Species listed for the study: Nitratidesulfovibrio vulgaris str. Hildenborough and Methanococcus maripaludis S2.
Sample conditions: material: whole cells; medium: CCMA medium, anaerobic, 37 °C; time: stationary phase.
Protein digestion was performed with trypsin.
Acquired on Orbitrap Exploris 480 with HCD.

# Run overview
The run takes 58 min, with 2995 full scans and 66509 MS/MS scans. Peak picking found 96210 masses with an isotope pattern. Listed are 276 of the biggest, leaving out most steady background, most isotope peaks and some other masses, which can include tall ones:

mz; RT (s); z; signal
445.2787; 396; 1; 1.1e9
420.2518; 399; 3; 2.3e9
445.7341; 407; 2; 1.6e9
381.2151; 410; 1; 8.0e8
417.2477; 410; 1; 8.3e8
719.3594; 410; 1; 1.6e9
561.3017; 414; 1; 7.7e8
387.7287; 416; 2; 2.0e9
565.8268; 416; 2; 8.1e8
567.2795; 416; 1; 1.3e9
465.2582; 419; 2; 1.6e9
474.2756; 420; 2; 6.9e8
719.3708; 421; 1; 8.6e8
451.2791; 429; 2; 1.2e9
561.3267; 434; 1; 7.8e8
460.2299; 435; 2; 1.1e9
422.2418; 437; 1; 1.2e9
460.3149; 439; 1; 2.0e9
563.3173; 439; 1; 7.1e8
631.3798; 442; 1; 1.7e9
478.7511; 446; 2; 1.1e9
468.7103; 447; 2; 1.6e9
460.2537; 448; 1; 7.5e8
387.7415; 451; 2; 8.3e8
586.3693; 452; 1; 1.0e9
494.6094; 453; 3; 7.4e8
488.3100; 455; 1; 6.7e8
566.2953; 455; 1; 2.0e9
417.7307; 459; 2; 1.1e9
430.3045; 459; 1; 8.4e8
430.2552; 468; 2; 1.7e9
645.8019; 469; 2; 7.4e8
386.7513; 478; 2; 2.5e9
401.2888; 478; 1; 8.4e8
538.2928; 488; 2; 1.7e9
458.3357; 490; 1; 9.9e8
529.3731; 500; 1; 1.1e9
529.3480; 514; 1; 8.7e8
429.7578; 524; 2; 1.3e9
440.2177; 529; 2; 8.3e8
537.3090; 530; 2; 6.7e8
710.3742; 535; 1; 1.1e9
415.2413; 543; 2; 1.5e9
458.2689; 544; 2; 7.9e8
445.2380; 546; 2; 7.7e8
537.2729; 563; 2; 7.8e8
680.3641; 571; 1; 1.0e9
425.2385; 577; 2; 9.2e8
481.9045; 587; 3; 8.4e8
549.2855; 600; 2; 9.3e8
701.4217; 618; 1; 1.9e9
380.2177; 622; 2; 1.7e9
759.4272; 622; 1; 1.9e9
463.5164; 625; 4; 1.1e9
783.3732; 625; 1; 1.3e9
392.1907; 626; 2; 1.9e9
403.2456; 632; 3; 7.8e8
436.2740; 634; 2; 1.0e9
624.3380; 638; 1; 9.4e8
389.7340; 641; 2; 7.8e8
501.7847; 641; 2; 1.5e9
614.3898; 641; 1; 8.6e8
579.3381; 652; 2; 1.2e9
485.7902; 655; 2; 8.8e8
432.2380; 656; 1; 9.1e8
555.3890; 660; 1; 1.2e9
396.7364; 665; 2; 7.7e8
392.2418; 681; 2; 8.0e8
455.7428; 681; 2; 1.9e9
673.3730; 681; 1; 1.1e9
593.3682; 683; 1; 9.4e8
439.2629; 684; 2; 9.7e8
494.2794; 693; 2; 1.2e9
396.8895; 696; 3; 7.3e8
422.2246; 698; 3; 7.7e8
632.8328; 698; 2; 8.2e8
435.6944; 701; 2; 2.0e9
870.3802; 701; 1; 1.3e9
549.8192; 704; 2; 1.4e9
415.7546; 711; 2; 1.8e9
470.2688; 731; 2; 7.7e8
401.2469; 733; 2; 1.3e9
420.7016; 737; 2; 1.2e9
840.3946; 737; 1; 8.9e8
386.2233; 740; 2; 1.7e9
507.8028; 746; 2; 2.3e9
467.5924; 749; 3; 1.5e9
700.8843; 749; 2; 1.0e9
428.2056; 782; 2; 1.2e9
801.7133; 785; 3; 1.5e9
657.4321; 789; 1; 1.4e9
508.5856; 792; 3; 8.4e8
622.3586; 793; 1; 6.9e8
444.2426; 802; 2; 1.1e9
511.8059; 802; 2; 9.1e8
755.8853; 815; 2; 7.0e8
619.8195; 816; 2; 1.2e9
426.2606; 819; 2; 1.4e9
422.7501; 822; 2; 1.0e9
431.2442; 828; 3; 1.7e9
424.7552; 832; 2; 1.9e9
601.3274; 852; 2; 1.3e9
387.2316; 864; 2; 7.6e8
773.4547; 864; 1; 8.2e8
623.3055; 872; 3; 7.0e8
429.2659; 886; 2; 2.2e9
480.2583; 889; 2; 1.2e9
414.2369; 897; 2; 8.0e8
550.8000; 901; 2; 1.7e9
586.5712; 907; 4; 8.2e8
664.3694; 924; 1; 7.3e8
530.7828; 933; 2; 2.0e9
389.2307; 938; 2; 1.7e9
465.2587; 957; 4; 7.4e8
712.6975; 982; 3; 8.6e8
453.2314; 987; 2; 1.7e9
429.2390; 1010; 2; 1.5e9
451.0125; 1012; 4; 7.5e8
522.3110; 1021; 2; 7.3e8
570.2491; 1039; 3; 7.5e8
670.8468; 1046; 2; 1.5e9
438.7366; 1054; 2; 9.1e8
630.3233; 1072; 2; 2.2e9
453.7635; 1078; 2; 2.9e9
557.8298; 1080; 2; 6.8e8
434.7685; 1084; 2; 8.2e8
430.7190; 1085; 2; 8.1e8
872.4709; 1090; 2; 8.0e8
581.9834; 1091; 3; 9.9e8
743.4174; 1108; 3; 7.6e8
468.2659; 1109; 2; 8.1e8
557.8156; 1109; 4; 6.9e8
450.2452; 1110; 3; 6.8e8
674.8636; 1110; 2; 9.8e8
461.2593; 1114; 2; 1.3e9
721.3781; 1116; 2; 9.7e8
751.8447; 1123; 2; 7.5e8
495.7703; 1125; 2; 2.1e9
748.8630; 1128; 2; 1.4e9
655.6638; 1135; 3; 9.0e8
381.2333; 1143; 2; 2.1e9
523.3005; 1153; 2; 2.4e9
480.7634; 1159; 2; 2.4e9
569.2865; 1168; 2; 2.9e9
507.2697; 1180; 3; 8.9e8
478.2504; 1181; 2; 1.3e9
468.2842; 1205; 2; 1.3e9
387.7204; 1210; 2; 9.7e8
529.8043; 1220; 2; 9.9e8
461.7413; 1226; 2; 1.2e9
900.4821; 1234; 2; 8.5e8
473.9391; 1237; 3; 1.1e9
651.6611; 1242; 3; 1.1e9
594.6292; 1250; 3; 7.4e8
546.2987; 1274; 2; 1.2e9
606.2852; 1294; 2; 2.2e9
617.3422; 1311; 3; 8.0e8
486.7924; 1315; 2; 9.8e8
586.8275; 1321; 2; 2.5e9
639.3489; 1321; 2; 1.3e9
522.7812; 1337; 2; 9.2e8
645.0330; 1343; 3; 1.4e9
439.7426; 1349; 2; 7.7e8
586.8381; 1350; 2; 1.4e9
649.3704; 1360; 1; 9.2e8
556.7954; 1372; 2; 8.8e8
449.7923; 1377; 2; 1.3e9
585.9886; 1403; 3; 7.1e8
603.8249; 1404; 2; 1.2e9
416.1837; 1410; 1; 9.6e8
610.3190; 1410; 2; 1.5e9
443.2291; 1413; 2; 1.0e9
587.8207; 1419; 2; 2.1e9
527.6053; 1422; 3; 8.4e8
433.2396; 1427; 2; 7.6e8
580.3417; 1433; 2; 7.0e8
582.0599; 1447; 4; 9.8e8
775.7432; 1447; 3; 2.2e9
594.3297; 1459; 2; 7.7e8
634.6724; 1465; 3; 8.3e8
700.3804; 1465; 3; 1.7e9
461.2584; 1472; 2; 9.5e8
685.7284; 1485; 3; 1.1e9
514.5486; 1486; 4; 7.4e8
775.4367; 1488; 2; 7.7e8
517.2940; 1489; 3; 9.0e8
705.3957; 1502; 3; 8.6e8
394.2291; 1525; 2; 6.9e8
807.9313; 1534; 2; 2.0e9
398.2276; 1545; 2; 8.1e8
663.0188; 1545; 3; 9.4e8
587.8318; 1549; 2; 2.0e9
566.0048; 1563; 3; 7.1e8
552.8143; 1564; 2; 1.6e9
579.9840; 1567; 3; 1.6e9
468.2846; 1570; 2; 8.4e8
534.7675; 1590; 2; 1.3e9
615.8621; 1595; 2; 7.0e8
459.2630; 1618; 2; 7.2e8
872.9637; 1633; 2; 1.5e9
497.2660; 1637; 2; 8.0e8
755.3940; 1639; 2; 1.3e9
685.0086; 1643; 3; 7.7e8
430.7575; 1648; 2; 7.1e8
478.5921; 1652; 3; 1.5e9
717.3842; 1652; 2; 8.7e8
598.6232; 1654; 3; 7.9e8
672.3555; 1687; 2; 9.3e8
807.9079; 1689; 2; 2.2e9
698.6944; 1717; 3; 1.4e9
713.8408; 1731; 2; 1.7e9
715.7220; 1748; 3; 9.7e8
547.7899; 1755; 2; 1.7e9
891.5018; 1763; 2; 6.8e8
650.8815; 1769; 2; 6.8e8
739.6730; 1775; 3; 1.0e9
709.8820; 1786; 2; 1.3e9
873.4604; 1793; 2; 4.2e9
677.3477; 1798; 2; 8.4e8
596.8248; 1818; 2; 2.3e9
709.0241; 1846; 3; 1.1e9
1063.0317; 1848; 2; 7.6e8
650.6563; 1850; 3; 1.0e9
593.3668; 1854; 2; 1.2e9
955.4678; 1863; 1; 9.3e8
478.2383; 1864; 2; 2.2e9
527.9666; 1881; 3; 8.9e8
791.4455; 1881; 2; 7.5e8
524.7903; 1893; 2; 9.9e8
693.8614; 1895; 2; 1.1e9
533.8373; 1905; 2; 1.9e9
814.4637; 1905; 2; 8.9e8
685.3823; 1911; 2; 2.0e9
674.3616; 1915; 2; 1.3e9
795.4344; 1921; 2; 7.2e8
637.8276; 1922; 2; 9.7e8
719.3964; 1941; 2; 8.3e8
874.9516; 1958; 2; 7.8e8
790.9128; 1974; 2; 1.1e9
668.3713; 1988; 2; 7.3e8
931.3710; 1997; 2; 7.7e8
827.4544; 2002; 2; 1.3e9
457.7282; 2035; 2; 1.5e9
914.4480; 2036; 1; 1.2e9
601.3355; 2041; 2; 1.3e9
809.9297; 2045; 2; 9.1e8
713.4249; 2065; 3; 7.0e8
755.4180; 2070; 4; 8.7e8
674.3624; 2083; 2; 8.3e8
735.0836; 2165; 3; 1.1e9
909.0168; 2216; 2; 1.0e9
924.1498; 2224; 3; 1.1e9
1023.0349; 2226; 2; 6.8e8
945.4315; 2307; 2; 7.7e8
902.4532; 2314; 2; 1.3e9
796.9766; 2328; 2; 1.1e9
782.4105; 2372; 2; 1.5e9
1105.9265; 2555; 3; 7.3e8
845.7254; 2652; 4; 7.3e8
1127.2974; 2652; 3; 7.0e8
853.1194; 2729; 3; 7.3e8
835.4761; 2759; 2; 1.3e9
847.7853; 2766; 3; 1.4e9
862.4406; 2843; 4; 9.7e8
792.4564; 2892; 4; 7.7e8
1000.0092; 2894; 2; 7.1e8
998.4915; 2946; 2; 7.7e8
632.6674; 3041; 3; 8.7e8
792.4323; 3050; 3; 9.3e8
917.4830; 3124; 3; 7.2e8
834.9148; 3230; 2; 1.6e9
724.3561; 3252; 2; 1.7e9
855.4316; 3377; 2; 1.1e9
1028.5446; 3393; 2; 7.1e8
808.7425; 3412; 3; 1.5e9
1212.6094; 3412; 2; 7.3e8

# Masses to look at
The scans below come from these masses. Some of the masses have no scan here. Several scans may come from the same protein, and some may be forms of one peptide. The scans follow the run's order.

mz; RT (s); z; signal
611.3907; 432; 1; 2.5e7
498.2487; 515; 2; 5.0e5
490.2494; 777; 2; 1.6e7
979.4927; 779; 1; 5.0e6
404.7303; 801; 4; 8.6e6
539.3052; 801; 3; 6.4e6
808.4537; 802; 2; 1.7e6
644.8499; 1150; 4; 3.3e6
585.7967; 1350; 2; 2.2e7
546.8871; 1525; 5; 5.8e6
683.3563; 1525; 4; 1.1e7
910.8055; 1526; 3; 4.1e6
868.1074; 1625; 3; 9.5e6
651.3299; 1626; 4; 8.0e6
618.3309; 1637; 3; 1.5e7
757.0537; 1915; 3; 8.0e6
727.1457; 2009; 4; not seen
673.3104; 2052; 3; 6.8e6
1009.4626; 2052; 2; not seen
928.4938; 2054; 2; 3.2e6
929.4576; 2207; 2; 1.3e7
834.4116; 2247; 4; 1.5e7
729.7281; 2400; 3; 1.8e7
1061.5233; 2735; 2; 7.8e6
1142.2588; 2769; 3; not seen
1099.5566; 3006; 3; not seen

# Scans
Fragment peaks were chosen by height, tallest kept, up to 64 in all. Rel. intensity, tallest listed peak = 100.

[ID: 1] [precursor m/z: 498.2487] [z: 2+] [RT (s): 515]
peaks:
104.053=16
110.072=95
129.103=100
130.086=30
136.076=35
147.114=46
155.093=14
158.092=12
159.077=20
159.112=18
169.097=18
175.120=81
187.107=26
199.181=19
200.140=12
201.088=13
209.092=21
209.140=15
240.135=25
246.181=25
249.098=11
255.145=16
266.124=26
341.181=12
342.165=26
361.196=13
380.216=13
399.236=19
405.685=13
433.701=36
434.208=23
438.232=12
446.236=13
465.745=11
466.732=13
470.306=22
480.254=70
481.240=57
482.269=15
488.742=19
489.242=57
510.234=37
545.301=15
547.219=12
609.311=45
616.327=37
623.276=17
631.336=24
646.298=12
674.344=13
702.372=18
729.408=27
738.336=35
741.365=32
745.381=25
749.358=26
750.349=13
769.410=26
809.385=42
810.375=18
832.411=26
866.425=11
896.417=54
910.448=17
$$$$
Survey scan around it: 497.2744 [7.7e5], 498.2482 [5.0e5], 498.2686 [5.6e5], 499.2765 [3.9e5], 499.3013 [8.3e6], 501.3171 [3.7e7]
Match: VSAEVSM[Oxidation]TR
Certainty: 0.99
Interpreted peaks: 175.120: y1, 489.242: p-H2O++, 896.417: y8, 609.311: y5, 809.385: y7, 510.234: y4, 738.336: y6, 187.107: b2, 745.381: y7-CH4SO, 240.135: b3-H2O, 169.097: b2-H2O, 159.112: a2, 104.053: imm M, 674.344: y6-CH4SO, 446.236: y4-CH4SO, 158.092: y1-NH3

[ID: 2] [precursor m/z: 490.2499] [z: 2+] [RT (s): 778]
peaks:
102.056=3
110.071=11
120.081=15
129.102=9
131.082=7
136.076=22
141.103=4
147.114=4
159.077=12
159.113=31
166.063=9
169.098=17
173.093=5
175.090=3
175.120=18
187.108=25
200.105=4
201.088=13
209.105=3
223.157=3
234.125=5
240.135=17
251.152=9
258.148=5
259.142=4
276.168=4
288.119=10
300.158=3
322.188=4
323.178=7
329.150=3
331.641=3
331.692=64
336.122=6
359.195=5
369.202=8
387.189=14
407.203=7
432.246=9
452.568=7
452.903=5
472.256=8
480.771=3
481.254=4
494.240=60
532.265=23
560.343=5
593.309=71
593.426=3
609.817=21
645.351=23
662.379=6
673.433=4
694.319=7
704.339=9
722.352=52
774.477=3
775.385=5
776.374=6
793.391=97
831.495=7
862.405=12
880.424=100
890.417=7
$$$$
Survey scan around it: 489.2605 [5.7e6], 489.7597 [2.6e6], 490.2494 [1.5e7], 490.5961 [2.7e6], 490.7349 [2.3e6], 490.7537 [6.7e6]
Against scan 1, this peptide measures about 16.00 Da lighter. The peaks in common include scan 1's b2 and y1. Moved by the same mass: that scan's y4 to 494.240, y5 to 593.309, y6 to 722.352, y7 to 793.391, y8 to 880.424.
Match: VSAEVSMTR
Certainty: 0.99
Interpreted peaks: 880.424: y8, 793.391: y7, 593.309: y5, 494.240: y4, 722.352: y6, 159.113: a2, 187.108: b2, 175.120: y1, 240.135: b3-H2O, 169.098: b2-H2O, 387.189: b4, 201.088: internal AE, 159.077: internal SA, 862.405: y8-H2O, 288.119: internal SAE, 131.082: internal SA-CO, 775.385: y7-H2O, 258.148: b3, 173.093: internal AE-CO, 359.195: a4, 259.142: y2-NH3, 276.168: y2, 300.158: internal AEV, 102.056: imm E

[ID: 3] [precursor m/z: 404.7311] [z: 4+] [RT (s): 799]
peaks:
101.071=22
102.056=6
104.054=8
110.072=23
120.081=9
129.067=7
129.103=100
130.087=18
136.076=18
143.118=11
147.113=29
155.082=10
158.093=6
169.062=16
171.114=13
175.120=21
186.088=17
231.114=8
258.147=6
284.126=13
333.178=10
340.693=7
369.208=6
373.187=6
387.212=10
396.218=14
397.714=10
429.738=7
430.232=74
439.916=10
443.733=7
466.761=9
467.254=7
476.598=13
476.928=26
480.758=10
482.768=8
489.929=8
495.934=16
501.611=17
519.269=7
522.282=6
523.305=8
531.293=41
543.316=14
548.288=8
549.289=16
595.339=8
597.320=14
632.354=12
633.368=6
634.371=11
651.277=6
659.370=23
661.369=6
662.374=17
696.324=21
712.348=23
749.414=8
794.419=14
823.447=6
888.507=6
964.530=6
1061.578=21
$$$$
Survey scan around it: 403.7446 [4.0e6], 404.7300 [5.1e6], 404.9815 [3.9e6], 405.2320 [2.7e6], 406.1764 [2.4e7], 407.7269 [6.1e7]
Match: IGQGAKPGIGGHLPGEK
Certainty: 0.99
Interpreted peaks: 129.103: y1-H2O, 430.232: y4, 531.293: y11++, 147.113: y1, 110.072: imm H, 659.370: y14++, 101.071: imm Q, 1061.578: y11, 130.087: y1-NH3, 186.088: internal GQ, 501.611: y16+++, 543.316: y5, 794.419: y8, 171.114: b2, 284.126: internal PGE, 634.371: b7-H2O, 143.118: a2, 155.082: internal PG, 439.916: y14+++, 397.714: y8++, 333.178: y3, 595.339: y12++, 482.768: y10++, 129.067: internal GA, 519.269: internal PGIGGH, 340.693: y6++, 633.368: b14-H2O++, 158.093: internal GQ-CO, 964.530: y10, 258.147: y2-H2O, 102.056: imm E

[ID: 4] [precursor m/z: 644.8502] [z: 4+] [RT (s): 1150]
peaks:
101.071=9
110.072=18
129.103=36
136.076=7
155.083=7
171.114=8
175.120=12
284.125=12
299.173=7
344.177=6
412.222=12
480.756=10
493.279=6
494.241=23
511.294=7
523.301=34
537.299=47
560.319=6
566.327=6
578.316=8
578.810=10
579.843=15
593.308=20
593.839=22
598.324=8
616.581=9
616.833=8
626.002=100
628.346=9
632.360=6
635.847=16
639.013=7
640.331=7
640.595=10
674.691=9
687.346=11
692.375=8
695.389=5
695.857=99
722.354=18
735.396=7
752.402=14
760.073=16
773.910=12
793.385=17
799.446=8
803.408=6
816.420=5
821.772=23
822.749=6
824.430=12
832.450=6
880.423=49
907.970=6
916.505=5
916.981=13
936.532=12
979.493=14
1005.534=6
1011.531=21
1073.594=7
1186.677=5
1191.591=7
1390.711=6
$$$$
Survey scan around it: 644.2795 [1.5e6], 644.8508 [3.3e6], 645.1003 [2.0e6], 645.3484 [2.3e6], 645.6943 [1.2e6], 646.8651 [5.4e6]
Relative to scan 3, this peptide measures about 960.48 Da heavier. The peaks in common include that scan's b2. Moved by the same mass, divided by the ion's charge: scan 3's y4 to 1390.711 (y13 here), y11++ to 1011.531 (y20++ here), y14+++ to 760.073 (y23+++ here), y16+++ to 821.772 (y25+++ here).
Match: IGQGAKPGIGGHLPGEKVSAEVSMTR
Certainty: 0.99
Interpreted peaks: 695.857: y13++, 880.423: y8, 537.299: b12++, 821.772: y25+++, 494.241: y4, 593.839: b13++, 1011.531: y20++, 593.308: y5, 722.354: y6, 110.072: imm H, 793.385: y7, 760.073: y23+++, 752.402: y14++, 979.493: y9, 284.125: internal PGE, 175.120: y1, 412.222: internal PGEK, 936.532: b11, 687.346: y13-NH3++, 640.595: p-NH3++++, 101.071: imm Q, 616.581: y25++++, 674.691: y20+++, 692.375: b8-NH3, 171.114: b2, 616.833: y25++++ isotope, 799.446: b17++, 598.324: internal PGEKVS, 1073.594: b12, 299.173: b3, 735.396: b16++, 511.294: internal PGEKV, 155.083: internal PG, 566.327: b18+++, 1390.711: y13, 1186.677: b13

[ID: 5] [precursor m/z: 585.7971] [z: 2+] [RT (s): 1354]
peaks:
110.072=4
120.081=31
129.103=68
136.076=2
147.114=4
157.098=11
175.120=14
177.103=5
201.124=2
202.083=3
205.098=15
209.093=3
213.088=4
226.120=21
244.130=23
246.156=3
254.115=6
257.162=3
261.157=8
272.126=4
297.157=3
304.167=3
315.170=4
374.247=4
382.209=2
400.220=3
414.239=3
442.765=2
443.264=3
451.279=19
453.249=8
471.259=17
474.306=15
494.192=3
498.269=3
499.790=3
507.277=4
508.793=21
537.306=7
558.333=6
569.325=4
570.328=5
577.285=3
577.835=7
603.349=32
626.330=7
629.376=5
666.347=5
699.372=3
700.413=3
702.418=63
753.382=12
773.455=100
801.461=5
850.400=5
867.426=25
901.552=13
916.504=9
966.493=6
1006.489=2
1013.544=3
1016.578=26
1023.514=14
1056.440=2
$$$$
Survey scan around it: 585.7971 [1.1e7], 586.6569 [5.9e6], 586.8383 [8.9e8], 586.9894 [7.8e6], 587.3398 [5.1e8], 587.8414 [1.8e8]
Match: FGVNSEYLNK
Certainty: 0.99
Interpreted peaks: 129.103: y1-H2O, 120.081: imm F, 867.426: y7, 244.130: y2-NH3, 205.098: b2, 1023.514: y9, 753.382: y6, 261.157: y2, 537.306: y4, 966.493: y8, 850.400: y7-NH3, 666.347: y5, 177.103: a2, 147.114: y1, 304.167: b3, 577.285: p-NH3++, 494.192: internal NSEY, 136.076: imm Y, 1006.489: y9-NH3
Looks chimeric with: GVPDTAAALAGAR [z=2] - 157.098: b2, 175.120: y1, 246.156: y2, 629.376: y7, 700.413: y8, 801.461: y9, 1013.544: y11

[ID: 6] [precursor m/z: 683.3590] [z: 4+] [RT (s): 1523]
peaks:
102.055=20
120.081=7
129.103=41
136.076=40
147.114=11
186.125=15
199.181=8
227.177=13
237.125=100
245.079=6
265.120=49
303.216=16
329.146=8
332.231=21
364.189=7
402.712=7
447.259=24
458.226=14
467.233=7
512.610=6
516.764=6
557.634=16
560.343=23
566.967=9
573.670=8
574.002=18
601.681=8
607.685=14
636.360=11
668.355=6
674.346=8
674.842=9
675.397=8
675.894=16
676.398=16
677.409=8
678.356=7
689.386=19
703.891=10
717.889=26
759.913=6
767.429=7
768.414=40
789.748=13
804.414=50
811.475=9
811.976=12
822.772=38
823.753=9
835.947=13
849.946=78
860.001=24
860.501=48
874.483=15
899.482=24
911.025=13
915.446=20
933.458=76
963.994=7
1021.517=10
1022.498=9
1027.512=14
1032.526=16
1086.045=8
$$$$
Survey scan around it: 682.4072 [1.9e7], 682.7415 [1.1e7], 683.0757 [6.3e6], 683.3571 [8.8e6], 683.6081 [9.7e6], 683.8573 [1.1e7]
Match: TYVGKKPEKLEFDYVEDEIDGKK
Certainty: 0.99
Interpreted peaks: 237.125: a2, 849.946: b14++, 933.458: y8, 804.414: y7, 265.120: b2, 129.103: y1-H2O, 136.076: imm Y, 768.414: b13++, 822.772: y21+++, 447.259: y4, 899.482: b15++, 560.343: y5, 332.231: y3, 102.055: imm E, 915.446: y8-H2O, 689.386: y6, 1032.526: y9, 186.125: internal GK, 1027.512: y17++, 458.226: y8-H2O++, 789.748: y20+++, 147.114: y1, 1021.517: b17++, 566.967: b14+++, 677.409: b6, 1086.045: b18++, 963.994: b16++, 467.233: y8++, 120.081: imm F, 364.189: b3, 402.712: y7++, 512.610: b13+++, 245.079: internal ED, 516.764: y9++

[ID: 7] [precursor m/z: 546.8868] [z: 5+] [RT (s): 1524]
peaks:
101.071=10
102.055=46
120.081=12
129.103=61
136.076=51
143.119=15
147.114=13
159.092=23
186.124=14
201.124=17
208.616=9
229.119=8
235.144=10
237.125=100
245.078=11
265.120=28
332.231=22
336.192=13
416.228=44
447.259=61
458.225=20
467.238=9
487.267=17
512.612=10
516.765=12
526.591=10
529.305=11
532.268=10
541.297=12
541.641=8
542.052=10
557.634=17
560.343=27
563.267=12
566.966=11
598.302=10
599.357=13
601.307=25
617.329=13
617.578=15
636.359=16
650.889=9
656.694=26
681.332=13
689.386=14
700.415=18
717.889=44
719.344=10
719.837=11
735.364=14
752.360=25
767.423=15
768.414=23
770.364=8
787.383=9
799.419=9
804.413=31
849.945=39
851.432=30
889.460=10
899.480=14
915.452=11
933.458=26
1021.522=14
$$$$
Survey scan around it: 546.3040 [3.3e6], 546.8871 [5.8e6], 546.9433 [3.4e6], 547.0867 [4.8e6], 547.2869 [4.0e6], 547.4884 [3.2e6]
Same neutral mass as scan 6, at another charge and at about the same time. The peaks in common include that scan's y3, y4, y5, y6, y7, y8, y8++ and y9++.
Match: TYVGKKPEKLEFDYVEDEIDGKK
Certainty: 0.90
Interpreted peaks: 237.125: a2, 129.103: y1-H2O, 447.259: y4, 136.076: imm Y, 102.055: imm E, 849.945: b14++, 804.413: y7, 265.120: b2, 560.343: y5, 933.458: y8, 768.414: b13++, 332.231: y3, 458.225: y8-H2O++, 201.124: internal VE-CO, 689.386: y6, 1021.522: b17++, 899.480: b15++, 186.124: internal GK, 147.114: y1, 336.192: a3, 120.081: imm F, 516.765: y9++, 566.966: b14+++, 245.078: internal ED, 915.452: y8-H2O, 598.302: y10++, 512.612: b13+++, 467.238: y8++, 787.383: y7-NH3, 229.119: internal VE

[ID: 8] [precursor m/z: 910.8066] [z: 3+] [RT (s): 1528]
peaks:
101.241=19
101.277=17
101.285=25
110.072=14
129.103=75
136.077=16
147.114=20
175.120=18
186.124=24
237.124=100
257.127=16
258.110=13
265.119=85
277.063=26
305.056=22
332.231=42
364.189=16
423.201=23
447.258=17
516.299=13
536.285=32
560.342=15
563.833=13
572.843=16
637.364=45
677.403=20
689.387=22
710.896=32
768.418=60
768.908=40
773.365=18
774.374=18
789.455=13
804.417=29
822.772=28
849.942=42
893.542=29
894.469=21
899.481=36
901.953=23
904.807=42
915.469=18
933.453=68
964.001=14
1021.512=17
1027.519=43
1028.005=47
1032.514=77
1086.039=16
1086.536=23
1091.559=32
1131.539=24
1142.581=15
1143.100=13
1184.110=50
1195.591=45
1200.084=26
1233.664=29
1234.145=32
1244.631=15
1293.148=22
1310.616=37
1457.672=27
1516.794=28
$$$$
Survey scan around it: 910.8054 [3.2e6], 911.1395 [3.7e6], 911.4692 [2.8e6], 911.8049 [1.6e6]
The same neutral mass as scan 7, at another charge and at about the same time. Shared peaks include that scan's b17++, y1, y3, y4, y5, y6, y7 and y8.
Match: TYVGKKPEKLEFDYVEDEIDGKK
Certainty: 0.99
Interpreted peaks: 237.124: a2, 265.119: b2, 1032.514: y9, 129.103: y1-H2O, 933.453: y8, 768.418: b13++, 1184.110: y20++, 1195.591: y10, 637.364: b11++, 1027.519: y17++, 904.807: p-H2O+++, 849.942: b14++, 332.231: y3, 1310.616: y11, 899.481: b15++, 1091.559: y18++, 710.896: b12++, 1233.664: y21++, 804.417: y7, 822.772: y21+++, 1457.672: y12, 1200.084: b20++, 186.124: internal GK, 1086.536: b18++ isotope, 689.387: y6, 677.403: b6, 147.114: y1, 1021.512: b17++, 447.258: y4, 136.077: imm Y, 364.189: b3, 572.843: b10++, 1086.039: b18++, 560.342: y5, 1142.581: b19++, 964.001: b16++, 516.299: b9++, 563.833: b10-H2O++

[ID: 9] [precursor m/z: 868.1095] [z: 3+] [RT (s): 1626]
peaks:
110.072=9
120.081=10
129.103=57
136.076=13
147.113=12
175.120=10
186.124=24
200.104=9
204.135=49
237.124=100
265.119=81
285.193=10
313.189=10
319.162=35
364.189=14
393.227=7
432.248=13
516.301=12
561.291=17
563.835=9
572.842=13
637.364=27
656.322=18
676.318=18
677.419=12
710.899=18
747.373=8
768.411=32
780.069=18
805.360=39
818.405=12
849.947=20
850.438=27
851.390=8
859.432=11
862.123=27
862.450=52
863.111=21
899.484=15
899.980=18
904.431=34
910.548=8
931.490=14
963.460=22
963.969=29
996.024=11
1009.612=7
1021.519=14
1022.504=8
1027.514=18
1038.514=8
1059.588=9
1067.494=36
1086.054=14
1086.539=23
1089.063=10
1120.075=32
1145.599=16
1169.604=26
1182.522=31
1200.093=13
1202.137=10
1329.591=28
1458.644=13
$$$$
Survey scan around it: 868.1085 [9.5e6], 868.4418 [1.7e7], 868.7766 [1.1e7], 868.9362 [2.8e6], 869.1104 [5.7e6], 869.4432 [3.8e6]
Relative to scan 7, this peptide measures about 128.09 Da lighter. Recurring here: scan 7's b2, b13++, b14++, b15++, b17++ and y1. Shifted by that mass: that scan's y3 to 204.135 (y2 here), y4 to 319.162 (y3 here), y5 to 432.248 (y4 here), y6 to 561.291 (y5 here), y7 to 676.318 (y6 here).
Match: TYVGKKPEKLEFDYVEDEIDGK
Certainty: 0.99
Interpreted peaks: 237.124: a2, 265.119: b2, 129.103: y1-H2O, 204.135: y2, 805.360: y7, 1067.494: y9, 319.162: y3, 904.431: y8, 768.411: b13++, 1120.075: y19++, 1182.522: y10, 963.969: y16++ isotope, 1329.591: y11, 637.364: b11++, 1169.604: y20++, 186.124: y2-H2O, 963.460: y16++, 849.947: b14++, 710.899: b12++, 1027.514: y17++, 780.069: y20+++, 899.980: b15++ isotope, 676.318: y6, 561.291: y5, 899.484: b15++, 1021.519: b17++, 364.189: b3, 1200.093: b20++, 572.842: b10++, 136.076: imm Y, 1458.644: y12, 432.248: y4, 516.301: b9++, 147.113: y1, 285.193: internal VGK, 120.081: imm F, 563.835: b10-H2O++

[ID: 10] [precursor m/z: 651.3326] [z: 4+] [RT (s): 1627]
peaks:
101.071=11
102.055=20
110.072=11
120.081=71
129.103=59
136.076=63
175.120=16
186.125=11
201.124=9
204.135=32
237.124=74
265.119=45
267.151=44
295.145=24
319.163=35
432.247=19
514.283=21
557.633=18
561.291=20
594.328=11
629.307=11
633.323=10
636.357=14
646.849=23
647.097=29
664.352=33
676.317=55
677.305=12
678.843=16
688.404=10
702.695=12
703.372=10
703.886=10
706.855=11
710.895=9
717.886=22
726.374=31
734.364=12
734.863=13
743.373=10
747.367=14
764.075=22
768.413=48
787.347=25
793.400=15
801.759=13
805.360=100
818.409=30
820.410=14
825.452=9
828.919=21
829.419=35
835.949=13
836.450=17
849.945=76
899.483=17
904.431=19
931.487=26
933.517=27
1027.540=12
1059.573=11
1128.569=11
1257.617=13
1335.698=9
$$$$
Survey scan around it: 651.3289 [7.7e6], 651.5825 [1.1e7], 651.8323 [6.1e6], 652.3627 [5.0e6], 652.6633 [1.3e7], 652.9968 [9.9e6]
The same neutral mass as scan 9, in a different charge state and at about the same time. Shared peaks include scan 9's b15++, y2, y3, y4, y5, y6, y7 and y8.
Match: TYVGKKPEKLEFDYVEDEIDGK
Certainty: 0.90
Interpreted peaks: 805.360: y7, 849.945: b14++, 237.124: a2, 120.081: imm F, 136.076: imm Y, 129.103: y1-H2O, 676.317: y6, 768.413: b13++, 265.119: b2, 319.163: y3, 204.135: y2, 787.347: y7-H2O, 102.055: imm E, 561.291: y5, 432.247: y4, 904.431: y8, 899.483: b15++, 186.125: y2-H2O, 710.895: b12++

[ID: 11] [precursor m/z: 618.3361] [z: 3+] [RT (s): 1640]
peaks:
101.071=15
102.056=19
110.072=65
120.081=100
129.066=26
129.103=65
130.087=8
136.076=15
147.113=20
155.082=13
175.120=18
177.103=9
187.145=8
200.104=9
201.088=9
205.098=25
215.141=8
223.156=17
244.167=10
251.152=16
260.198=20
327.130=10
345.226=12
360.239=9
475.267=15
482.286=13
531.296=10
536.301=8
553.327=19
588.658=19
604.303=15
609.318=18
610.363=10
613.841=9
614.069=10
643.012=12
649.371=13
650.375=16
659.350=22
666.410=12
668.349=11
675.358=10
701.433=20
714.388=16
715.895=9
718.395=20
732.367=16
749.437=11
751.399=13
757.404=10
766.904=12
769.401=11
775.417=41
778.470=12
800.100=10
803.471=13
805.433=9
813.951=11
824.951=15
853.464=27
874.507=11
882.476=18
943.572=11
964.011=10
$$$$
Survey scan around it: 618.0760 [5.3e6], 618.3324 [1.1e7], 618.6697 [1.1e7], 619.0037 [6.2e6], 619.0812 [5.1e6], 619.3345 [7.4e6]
Match: FGVNSEYLNKGAAIEIK
Certainty: 0.99
Interpreted peaks: 120.081: imm F, 129.103: y1-H2O, 775.417: y14++, 853.464: y16++, 205.098: b2, 718.395: y13++, 260.198: y2, 147.113: y1, 102.056: imm E, 136.076: imm Y, 824.951: y15++, 766.904: y14-NH3++, 610.363: y11++, 177.103: a2, 130.087: y1-NH3
Looks chimeric with: AGAETLYHEASLHTLAHLAHAVR [z=4] - 129.066: b2, 175.120: y1, 200.104: b3, 345.226: y3, 482.286: y4, 666.410: y6, 803.471: y7, 874.507: y8

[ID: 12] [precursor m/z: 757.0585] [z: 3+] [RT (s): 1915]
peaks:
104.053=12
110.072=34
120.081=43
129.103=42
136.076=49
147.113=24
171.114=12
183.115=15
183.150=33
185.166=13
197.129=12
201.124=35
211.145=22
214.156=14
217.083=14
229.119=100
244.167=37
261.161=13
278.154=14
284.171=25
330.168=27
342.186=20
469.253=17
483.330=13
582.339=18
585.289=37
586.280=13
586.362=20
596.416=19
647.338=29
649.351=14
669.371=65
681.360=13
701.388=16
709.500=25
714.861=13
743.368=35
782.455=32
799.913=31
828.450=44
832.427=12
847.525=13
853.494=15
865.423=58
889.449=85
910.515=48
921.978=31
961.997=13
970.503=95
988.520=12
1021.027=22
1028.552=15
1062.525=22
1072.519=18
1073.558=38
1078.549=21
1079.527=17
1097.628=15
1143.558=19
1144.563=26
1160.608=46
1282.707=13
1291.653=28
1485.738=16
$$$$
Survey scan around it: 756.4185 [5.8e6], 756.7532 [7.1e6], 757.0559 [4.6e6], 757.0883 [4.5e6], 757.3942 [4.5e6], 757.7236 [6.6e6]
Match: LDTPIMIGHMSYGALSLNAHK
Certainty: 0.99
Interpreted peaks: 229.119: b2, 970.503: y18++, 669.371: y6, 136.076: imm Y, 910.515: y9, 1160.608: y11, 129.103: y1-H2O, 201.124: a2, 743.368: y14++, 110.072: imm H, 183.150: internal PI-CO, 782.455: y7, 799.913: y15++, 921.978: y17++, 647.338: y18+++, 1291.653: y12, 330.168: b3, 284.171: y2, 147.113: y1, 211.145: internal PI, 1021.027: y19++, 1078.549: y20++, 342.186: internal PIM, 582.339: y5, 469.253: y4, 1485.738: y14, 853.494: y8, 217.083: internal DT, 649.351: internal PIMIGH, 961.997: y18-NH3++, 714.861: y13++, 171.114: internal IG, 104.053: imm M

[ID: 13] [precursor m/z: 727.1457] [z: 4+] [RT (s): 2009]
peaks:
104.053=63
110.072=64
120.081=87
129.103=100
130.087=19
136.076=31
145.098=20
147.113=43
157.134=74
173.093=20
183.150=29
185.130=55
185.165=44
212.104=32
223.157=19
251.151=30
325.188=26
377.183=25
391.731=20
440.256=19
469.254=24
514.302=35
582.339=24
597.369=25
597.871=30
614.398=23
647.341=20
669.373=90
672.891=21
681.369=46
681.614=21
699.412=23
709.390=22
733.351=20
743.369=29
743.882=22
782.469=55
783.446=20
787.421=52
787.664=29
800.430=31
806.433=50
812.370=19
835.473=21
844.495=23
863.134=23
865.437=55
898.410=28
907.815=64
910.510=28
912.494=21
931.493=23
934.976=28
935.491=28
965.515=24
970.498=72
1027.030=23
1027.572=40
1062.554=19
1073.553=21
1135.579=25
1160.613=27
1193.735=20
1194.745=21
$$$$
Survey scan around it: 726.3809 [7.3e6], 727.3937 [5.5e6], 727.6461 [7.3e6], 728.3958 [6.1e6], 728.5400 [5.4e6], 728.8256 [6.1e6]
Against scan 12, this peptide measures about 636.40 Da heavier. Recurring here: that scan's y4, y5, y6, y9, y11, y14++, y18++ and y18+++.
Match: IAPNLKLDTPIMIGHMSYGALSLNAHK
Certainty: 0.99
Interpreted peaks: 129.103: y1-H2O, 669.373: y6, 157.134: a2, 970.498: y18++, 110.072: imm H, 907.815: y25+++, 104.053: imm M, 185.130: b2, 865.437: y16++, 147.113: y1, 212.104: internal PN, 136.076: imm Y, 743.369: y14++, 910.510: y9, 1160.613: y11, 325.188: internal PNL, 582.339: y5, 469.254: y4, 931.493: y26+++, 1027.030: b19++, 835.473: y8-H2O, 647.341: y18+++, 391.731: y7++, 130.087: y1-NH3, 1062.554: b20++

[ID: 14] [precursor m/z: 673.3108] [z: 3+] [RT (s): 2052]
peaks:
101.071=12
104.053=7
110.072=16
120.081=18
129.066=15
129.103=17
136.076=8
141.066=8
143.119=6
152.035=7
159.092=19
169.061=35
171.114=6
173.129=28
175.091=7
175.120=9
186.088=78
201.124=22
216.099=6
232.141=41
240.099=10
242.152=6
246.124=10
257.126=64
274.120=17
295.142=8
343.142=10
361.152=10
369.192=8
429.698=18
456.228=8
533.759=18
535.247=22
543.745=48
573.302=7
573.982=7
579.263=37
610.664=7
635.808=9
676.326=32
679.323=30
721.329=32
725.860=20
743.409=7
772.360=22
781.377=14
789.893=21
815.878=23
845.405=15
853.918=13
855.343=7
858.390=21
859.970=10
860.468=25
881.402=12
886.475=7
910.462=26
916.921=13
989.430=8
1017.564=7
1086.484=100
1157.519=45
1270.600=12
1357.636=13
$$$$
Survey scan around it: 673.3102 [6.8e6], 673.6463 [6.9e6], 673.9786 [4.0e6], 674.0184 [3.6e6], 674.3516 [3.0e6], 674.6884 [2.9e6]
Match: GQAMSWSIAPMHWSTDGR
Certainty: 0.99
Interpreted peaks: 1086.484: y9, 186.088: b2, 257.126: b3, 543.745: y9++, 1157.519: y10, 232.141: y2, 579.263: y10++, 169.061: b2-NH3, 721.329: y6, 679.323: y12++, 173.129: internal SI-CO, 815.878: y14++, 201.124: internal SI, 772.360: y13++, 535.247: y5, 858.390: y7, 159.092: imm W, 429.698: y7++, 274.120: internal SW, 110.072: imm H, 1357.636: y12, 916.921: y16++, 101.071: imm Q, 1270.600: y11, 881.402: y15++, 361.152: internal SWS, 240.099: b3-NH3, 246.124: internal SW-CO, 343.142: internal SWS-H2O, 635.808: y11++, 175.120: y1, 989.430: y8, 104.053: imm M, 216.099: y4-NH3++

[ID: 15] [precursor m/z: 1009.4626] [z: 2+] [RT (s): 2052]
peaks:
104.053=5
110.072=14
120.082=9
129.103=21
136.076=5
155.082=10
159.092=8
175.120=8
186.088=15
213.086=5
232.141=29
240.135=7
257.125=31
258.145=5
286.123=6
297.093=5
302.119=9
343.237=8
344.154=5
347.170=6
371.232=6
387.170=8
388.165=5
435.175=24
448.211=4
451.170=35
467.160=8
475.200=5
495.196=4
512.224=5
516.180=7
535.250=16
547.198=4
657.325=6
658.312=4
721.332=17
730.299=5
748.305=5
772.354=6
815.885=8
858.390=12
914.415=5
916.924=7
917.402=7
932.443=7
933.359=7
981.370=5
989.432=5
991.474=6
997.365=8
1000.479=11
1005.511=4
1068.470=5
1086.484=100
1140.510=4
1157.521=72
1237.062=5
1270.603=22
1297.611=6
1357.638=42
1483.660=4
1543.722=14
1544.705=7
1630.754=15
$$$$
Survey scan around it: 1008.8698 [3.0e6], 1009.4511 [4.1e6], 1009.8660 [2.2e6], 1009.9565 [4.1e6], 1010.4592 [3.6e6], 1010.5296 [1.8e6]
The same neutral mass as scan 14, at another charge and at about the same time. The peaks in common include that scan's y8, y9, y10, y11, y12, y13++, y14++ and y16++.
Match: GQAMSWSIAPMHWSTDGR
Certainty: 0.99
Interpreted peaks: 1086.484: y9, 1157.521: y10, 1357.638: y12, 257.125: b3, 232.141: y2, 1270.603: y11, 721.332: y6, 535.250: y5, 1630.754: y14, 186.088: b2, 110.072: imm H, 1543.722: y13, 858.390: y7, 159.092: imm W, 815.885: y14++, 175.120: y1, 932.443: b9, 916.924: y16++, 347.170: y3, 772.354: y13++, 748.305: b7, 475.200: b5, 104.053: imm M, 989.432: y8, 1068.470: y9-H2O, 730.299: b7-H2O, 914.415: b9-H2O, 388.165: b4, 448.211: y4, 1140.510: y10-NH3, 1483.660: b13

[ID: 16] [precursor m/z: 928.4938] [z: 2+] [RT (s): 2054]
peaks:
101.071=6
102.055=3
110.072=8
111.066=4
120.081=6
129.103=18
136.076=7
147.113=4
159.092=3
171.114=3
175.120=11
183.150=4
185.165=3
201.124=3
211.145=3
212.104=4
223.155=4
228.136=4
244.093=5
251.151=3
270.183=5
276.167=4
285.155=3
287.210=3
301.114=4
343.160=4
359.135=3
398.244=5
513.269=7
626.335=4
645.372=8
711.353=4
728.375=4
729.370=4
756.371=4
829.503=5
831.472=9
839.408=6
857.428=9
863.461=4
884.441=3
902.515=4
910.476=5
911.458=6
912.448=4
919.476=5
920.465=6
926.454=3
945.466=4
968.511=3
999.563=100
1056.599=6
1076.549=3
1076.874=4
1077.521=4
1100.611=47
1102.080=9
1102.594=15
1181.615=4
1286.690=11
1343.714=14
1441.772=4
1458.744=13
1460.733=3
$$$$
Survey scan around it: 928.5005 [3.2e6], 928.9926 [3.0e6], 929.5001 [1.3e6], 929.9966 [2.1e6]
Match: LGVQDGWTPASVNAALTR
Certainty: 0.99
Interpreted peaks: 999.563: y10, 1100.611: y11, 1343.714: y13, 1458.744: y14, 175.120: y1, 1286.690: y12, 831.472: y8, 645.372: y6, 513.269: b5, 101.071: imm Q, 839.408: b8-H2O, 270.183: b3, 244.093: internal QD, 398.244: b4, 728.375: a7, 902.515: y9, 756.371: b7, 228.136: internal VQ, 343.160: internal VQD, 301.114: internal QDG, 276.167: y2, 159.092: imm W, 171.114: b2, 359.135: internal DGW, 285.155: internal GVQ

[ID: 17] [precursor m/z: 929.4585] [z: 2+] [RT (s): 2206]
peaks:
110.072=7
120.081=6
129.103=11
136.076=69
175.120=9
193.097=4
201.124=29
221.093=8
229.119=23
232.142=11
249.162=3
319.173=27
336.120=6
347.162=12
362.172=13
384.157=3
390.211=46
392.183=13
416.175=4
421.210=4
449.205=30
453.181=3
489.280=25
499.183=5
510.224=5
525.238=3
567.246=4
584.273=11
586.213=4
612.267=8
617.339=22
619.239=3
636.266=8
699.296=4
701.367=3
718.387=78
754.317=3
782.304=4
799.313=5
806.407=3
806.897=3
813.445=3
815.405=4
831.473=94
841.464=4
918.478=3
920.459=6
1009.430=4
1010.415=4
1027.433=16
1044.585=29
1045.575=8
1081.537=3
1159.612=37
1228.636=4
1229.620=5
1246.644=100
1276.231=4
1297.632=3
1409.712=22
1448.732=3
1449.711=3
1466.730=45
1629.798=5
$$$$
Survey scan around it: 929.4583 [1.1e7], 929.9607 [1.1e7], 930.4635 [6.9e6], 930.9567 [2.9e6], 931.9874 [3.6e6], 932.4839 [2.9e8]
Match: DLYGYSDNVITQVASGR
Certainty: 0.99
Interpreted peaks: 1246.644: y12, 831.473: y8, 718.387: y7, 136.076: imm Y, 390.211: y4, 1466.730: y14, 1159.612: y11, 449.205: b4, 1044.585: y10, 201.124: a2, 319.173: y3, 489.280: y5, 229.119: b2, 617.339: y6, 1409.712: y13, 1027.433: b9, 392.183: b3, 232.142: y2, 584.273: a5, 175.120: y1, 612.267: b5, 221.093: internal YG, 920.459: p-H2O++, 1629.798: y15, 1229.620: y12-NH3, 421.210: a4, 1228.636: y12-H2O, 1010.415: b9-NH3, 815.405: y15++, 193.097: internal YG-CO, 699.296: b6, 1009.430: b9-H2O, 701.367: y7-NH3, 1449.711: y14-NH3, 1448.732: y14-H2O, 384.157: internal YGY

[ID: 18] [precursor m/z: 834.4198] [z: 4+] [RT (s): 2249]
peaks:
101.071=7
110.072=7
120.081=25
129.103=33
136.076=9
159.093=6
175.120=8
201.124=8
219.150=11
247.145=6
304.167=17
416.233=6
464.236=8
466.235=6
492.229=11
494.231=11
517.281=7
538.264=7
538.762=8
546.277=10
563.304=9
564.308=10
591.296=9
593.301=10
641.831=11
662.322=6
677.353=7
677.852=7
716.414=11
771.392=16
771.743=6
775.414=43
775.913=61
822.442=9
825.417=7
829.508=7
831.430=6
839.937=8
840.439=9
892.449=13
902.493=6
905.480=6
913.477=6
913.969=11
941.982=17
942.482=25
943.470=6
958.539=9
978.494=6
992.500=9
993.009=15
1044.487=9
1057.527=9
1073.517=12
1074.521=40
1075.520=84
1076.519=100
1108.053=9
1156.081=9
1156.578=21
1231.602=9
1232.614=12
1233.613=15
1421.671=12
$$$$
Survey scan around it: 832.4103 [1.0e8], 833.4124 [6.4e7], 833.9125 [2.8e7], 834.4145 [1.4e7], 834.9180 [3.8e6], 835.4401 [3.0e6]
Match: ASQ[Deamidated]DLFLFTPTETGFEPVAPGTFKERYER
Certainty: 0.55
Other candidates: ASQDLFLFTPTETGFEPVAPGTFKERYER as its M+1 isotope (prob. 0.35)
Interpreted peaks for the first candidate: 775.913: y13++ isotope, 775.414: y13++, 120.081: imm F, 942.482: y16++ isotope, 1156.578: y20++ isotope, 304.167: y2, 941.982: y16++, 993.009: y17++ isotope, 641.831: y10++, 593.301: y9++, 840.439: y14++ isotope, 136.076: imm Y, 992.500: y17++, 1156.081: y20++, 175.120: y1, 839.937: y14++, 677.852: y11++ isotope, 677.353: y11++, 517.281: y13+++, 831.430: y14-NH3++, 913.477: y15++

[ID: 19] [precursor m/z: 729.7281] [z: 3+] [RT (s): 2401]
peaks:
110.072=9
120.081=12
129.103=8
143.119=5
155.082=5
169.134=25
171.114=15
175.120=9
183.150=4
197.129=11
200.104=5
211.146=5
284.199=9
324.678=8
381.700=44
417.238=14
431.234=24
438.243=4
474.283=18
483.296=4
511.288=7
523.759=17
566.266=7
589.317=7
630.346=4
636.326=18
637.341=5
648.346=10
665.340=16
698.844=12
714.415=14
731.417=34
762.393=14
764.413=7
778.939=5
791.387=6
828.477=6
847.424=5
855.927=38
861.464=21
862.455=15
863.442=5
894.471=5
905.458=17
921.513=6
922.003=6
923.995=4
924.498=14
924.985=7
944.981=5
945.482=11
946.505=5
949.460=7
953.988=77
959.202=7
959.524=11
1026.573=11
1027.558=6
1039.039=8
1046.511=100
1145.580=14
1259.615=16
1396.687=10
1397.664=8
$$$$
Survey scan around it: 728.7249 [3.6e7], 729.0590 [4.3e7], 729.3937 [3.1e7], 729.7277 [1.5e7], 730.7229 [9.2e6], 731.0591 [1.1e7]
Match: no peptide assigned

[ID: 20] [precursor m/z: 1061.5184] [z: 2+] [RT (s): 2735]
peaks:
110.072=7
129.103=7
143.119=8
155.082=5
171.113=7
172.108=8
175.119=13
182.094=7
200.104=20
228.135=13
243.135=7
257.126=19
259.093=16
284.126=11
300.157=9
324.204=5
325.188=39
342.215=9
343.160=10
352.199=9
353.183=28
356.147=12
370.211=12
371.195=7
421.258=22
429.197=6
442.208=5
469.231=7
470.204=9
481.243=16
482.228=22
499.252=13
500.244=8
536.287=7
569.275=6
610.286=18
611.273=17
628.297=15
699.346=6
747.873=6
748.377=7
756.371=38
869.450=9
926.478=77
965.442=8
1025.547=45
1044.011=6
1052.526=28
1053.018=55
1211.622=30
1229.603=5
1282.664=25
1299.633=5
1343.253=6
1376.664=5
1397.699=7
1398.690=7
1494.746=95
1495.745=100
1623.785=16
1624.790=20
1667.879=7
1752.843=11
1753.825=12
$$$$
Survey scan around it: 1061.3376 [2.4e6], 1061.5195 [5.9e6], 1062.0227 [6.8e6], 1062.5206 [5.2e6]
Match: QAGLEEPDAWVGLGYDFVR
Certainty: 0.99
Interpreted peaks: 1495.745: y13 isotope, 1494.746: y13, 926.478: y8, 1053.018: p-NH3++, 1025.547: y9, 756.371: y6, 1211.622: y10, 353.183: b4-NH3, 1052.526: p-H2O++, 1282.664: y11, 482.228: b5-NH3, 421.258: y3, 200.104: b2, 1624.790: y14 isotope, 257.126: b3, 610.286: b6-H2O, 611.273: b6-NH3, 1623.785: y14, 259.093: internal EE, 481.243: b5-H2O, 628.297: b6, 499.252: b5, 228.135: internal GLG, 175.119: y1, 370.211: b4, 356.147: internal EEP, 284.126: internal PDA, 1752.843: y15, 869.450: y7, 470.204: internal PDAW, 352.199: b4-H2O, 300.157: internal GLE, 342.215: a4, 172.108: a2, 143.119: internal GL-CO, 536.287: y4, 171.113: internal GL, 469.231: internal LEEP, 243.135: internal LE, 371.195: internal AGLE, 1397.699: y12, 182.094: b2-H2O, 748.377: y13++ isotope, 429.197: internal GLEE, 569.275: internal PDAWV, 747.873: y13++, 699.346: y5

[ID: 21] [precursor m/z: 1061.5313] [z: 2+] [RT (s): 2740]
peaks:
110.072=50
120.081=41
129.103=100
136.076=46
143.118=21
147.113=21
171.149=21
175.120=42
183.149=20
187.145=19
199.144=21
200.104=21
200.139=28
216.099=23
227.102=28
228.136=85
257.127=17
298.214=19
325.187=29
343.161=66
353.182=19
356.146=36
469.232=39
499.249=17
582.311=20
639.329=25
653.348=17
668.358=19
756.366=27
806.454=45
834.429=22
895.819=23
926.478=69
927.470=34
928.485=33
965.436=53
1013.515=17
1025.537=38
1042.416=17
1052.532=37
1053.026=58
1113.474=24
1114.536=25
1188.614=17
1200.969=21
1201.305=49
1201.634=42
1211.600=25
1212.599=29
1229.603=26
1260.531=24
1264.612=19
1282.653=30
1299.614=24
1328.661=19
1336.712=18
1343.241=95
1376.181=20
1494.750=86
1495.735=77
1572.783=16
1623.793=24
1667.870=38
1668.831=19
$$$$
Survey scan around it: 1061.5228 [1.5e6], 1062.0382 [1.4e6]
The same precursor as scan 20 and at about the same time. Recurring here: scan 20's y1, y6, y8, y9, y10, y11, y13 and y14.
Match: QAGLEEPDAWVGLGYDFVR
Certainty: 0.90
Interpreted peaks: 1494.750: y13, 228.136: internal GLG, 926.478: y8, 136.076: imm Y, 175.120: y1, 120.081: imm F, 469.232: internal LEEP, 1025.537: y9, 356.146: internal EEP, 1282.653: y11, 1212.599: y10 isotope, 756.366: y6, 1211.600: y10, 1623.793: y14, 200.104: b2, 353.182: b4-NH3, 257.127: b3, 499.249: b5

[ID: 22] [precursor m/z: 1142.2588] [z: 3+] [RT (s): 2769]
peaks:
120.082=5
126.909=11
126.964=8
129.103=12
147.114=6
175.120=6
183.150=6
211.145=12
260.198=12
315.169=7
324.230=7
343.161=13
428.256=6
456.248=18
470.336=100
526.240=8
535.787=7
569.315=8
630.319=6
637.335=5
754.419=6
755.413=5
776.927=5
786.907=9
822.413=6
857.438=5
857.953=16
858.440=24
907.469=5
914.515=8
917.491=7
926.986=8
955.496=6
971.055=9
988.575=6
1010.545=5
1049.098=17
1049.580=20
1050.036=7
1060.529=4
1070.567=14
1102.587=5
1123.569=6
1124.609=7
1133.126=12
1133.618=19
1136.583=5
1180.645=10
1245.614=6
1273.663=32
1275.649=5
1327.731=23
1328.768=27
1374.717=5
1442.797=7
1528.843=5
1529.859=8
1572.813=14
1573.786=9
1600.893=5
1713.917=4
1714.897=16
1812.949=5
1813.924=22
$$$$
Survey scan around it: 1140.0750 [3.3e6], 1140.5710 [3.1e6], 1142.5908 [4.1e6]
Match: KVDVHNFGLAVFPGAWNPTTPTSAGMALADALR
Certainty: 0.90
Interpreted peaks: 1273.663: y13, 1327.731: b12, 1572.813: y16, 211.145: b2-NH3, 1180.645: b11, 786.907: y16++, 526.240: internal PGAWN, 926.986: b17++, 917.491: y9, 175.120: y1, 1136.583: p-NH3+++, 637.335: y13++, 776.927: b15++, 1374.717: y14, 120.082: imm F, 1010.545: b9

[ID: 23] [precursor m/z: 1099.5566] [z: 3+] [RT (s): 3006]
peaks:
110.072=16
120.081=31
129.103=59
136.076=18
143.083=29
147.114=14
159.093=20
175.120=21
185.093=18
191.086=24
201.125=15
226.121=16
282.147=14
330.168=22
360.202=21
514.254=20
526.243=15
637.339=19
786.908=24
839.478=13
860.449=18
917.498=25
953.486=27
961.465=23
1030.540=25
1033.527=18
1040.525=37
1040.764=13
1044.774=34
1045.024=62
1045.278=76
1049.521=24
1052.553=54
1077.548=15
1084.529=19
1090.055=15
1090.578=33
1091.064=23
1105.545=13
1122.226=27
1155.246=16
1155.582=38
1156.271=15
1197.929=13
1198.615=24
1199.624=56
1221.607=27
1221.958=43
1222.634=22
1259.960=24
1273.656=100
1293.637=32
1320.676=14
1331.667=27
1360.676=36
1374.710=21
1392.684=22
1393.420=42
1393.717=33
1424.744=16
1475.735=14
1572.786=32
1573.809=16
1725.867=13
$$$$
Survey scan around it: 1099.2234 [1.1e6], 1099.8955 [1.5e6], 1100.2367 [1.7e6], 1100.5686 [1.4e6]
Relative to scan 22, this peptide measures about 128.11 Da lighter. Shared peaks include that scan's y1, y9, y13, y13++, y14, y16 and y16++. Moved by the same mass: that scan's b11 to 1052.553 (b10 here), b12 to 1199.624 (b11 here).
Match: VDVHNFGLAVFPGAWNPTTPTSAGMALADALR
Certainty: 0.90
Interpreted peaks: 1273.656: y13, 1199.624: b11, 1052.553: b10, 1040.525: y21-H2O++, 1572.786: y16, 120.081: imm F, 953.486: b9, 917.498: y9, 786.908: y16++, 1049.521: y21++, 175.120: y1, 1374.710: y14, 159.093: imm W, 637.339: y13++, 860.449: y8, 1424.744: b14, 226.121: b4++, 110.072: imm H, 526.243: internal PGAWN, 1475.735: y15

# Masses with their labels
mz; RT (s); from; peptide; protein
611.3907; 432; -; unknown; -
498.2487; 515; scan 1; VSAEVSM[Oxidation]TR; gltB
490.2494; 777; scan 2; VSAEVSMTR; gltB
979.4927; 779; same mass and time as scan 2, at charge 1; VSAEVSMTR; gltB
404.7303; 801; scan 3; IGQGAKPGIGGHLPGEK; gltB
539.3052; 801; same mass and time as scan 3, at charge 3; IGQGAKPGIGGHLPGEK; gltB
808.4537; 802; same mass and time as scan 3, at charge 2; IGQGAKPGIGGHLPGEK; gltB
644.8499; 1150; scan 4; IGQGAKPGIGGHLPGEKVSAEVSMTR; gltB
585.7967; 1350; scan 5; FGVNSEYLNK; gltB
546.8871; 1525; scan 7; TYVGKKPEKLEFDYVEDEIDGKK; gltB
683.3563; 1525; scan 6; TYVGKKPEKLEFDYVEDEIDGKK; gltB
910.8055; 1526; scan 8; TYVGKKPEKLEFDYVEDEIDGKK; gltB
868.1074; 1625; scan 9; TYVGKKPEKLEFDYVEDEIDGK; gltB
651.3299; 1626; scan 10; TYVGKKPEKLEFDYVEDEIDGK; gltB
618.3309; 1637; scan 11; FGVNSEYLNKGAAIEIK; gltB
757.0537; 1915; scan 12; LDTPIMIGHMSYGALSLNAHK; gltB
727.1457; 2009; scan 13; IAPNLKLDTPIMIGHMSYGALSLNAHK; gltB
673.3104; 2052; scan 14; GQAMSWSIAPMHWSTDGR; Leucine-binding protein domain-containing protein (Q72DW9)
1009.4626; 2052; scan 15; GQAMSWSIAPMHWSTDGR; Leucine-binding protein domain-containing protein (Q72DW9)
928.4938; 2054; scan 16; LGVQDGWTPASVNAALTR; Leucine-binding protein domain-containing protein (Q72DW9)
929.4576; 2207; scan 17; DLYGYSDNVITQVASGR; gltB
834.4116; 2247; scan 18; ASQ[Deamidated]DLFLFTPTETGFEPVAPGTFKERYER (uncertain); Leucine-binding protein domain-containing protein (Q72DW9)
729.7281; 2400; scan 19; unknown; -
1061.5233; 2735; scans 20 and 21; QAGLEEPDAWVGLGYDFVR; Leucine-binding protein domain-containing protein (Q72DW9)
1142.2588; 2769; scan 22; KVDVHNFGLAVFPGAWNPTTPTSAGMALADALR; Leucine-binding protein domain-containing protein (Q72DW9)
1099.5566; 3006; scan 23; VDVHNFGLAVFPGAWNPTTPTSAGMALADALR; Leucine-binding protein domain-containing protein (Q72DW9)

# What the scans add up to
- Scans 1, 2, 3, 4, 5, 6, 7, 8, 9, 10, 11, 12, 13 and 17: 10 peptides of Archaeal glutamate synthase [NADPH] (gltB, Q6M137, Methanococcus maripaludis). These scans cover residues 136-158, 168-194 and 217-276 of its 510 residues.
- Scans 14, 15, 16, 18, 20, 21, 22 and 23: 6 peptides of Leucine-binding protein domain-containing protein (DVU_0810, Q72DW9, Nitratidesulfovibrio vulgaris). These scans cover residues 549-600 and 605-669 of its 686 residues.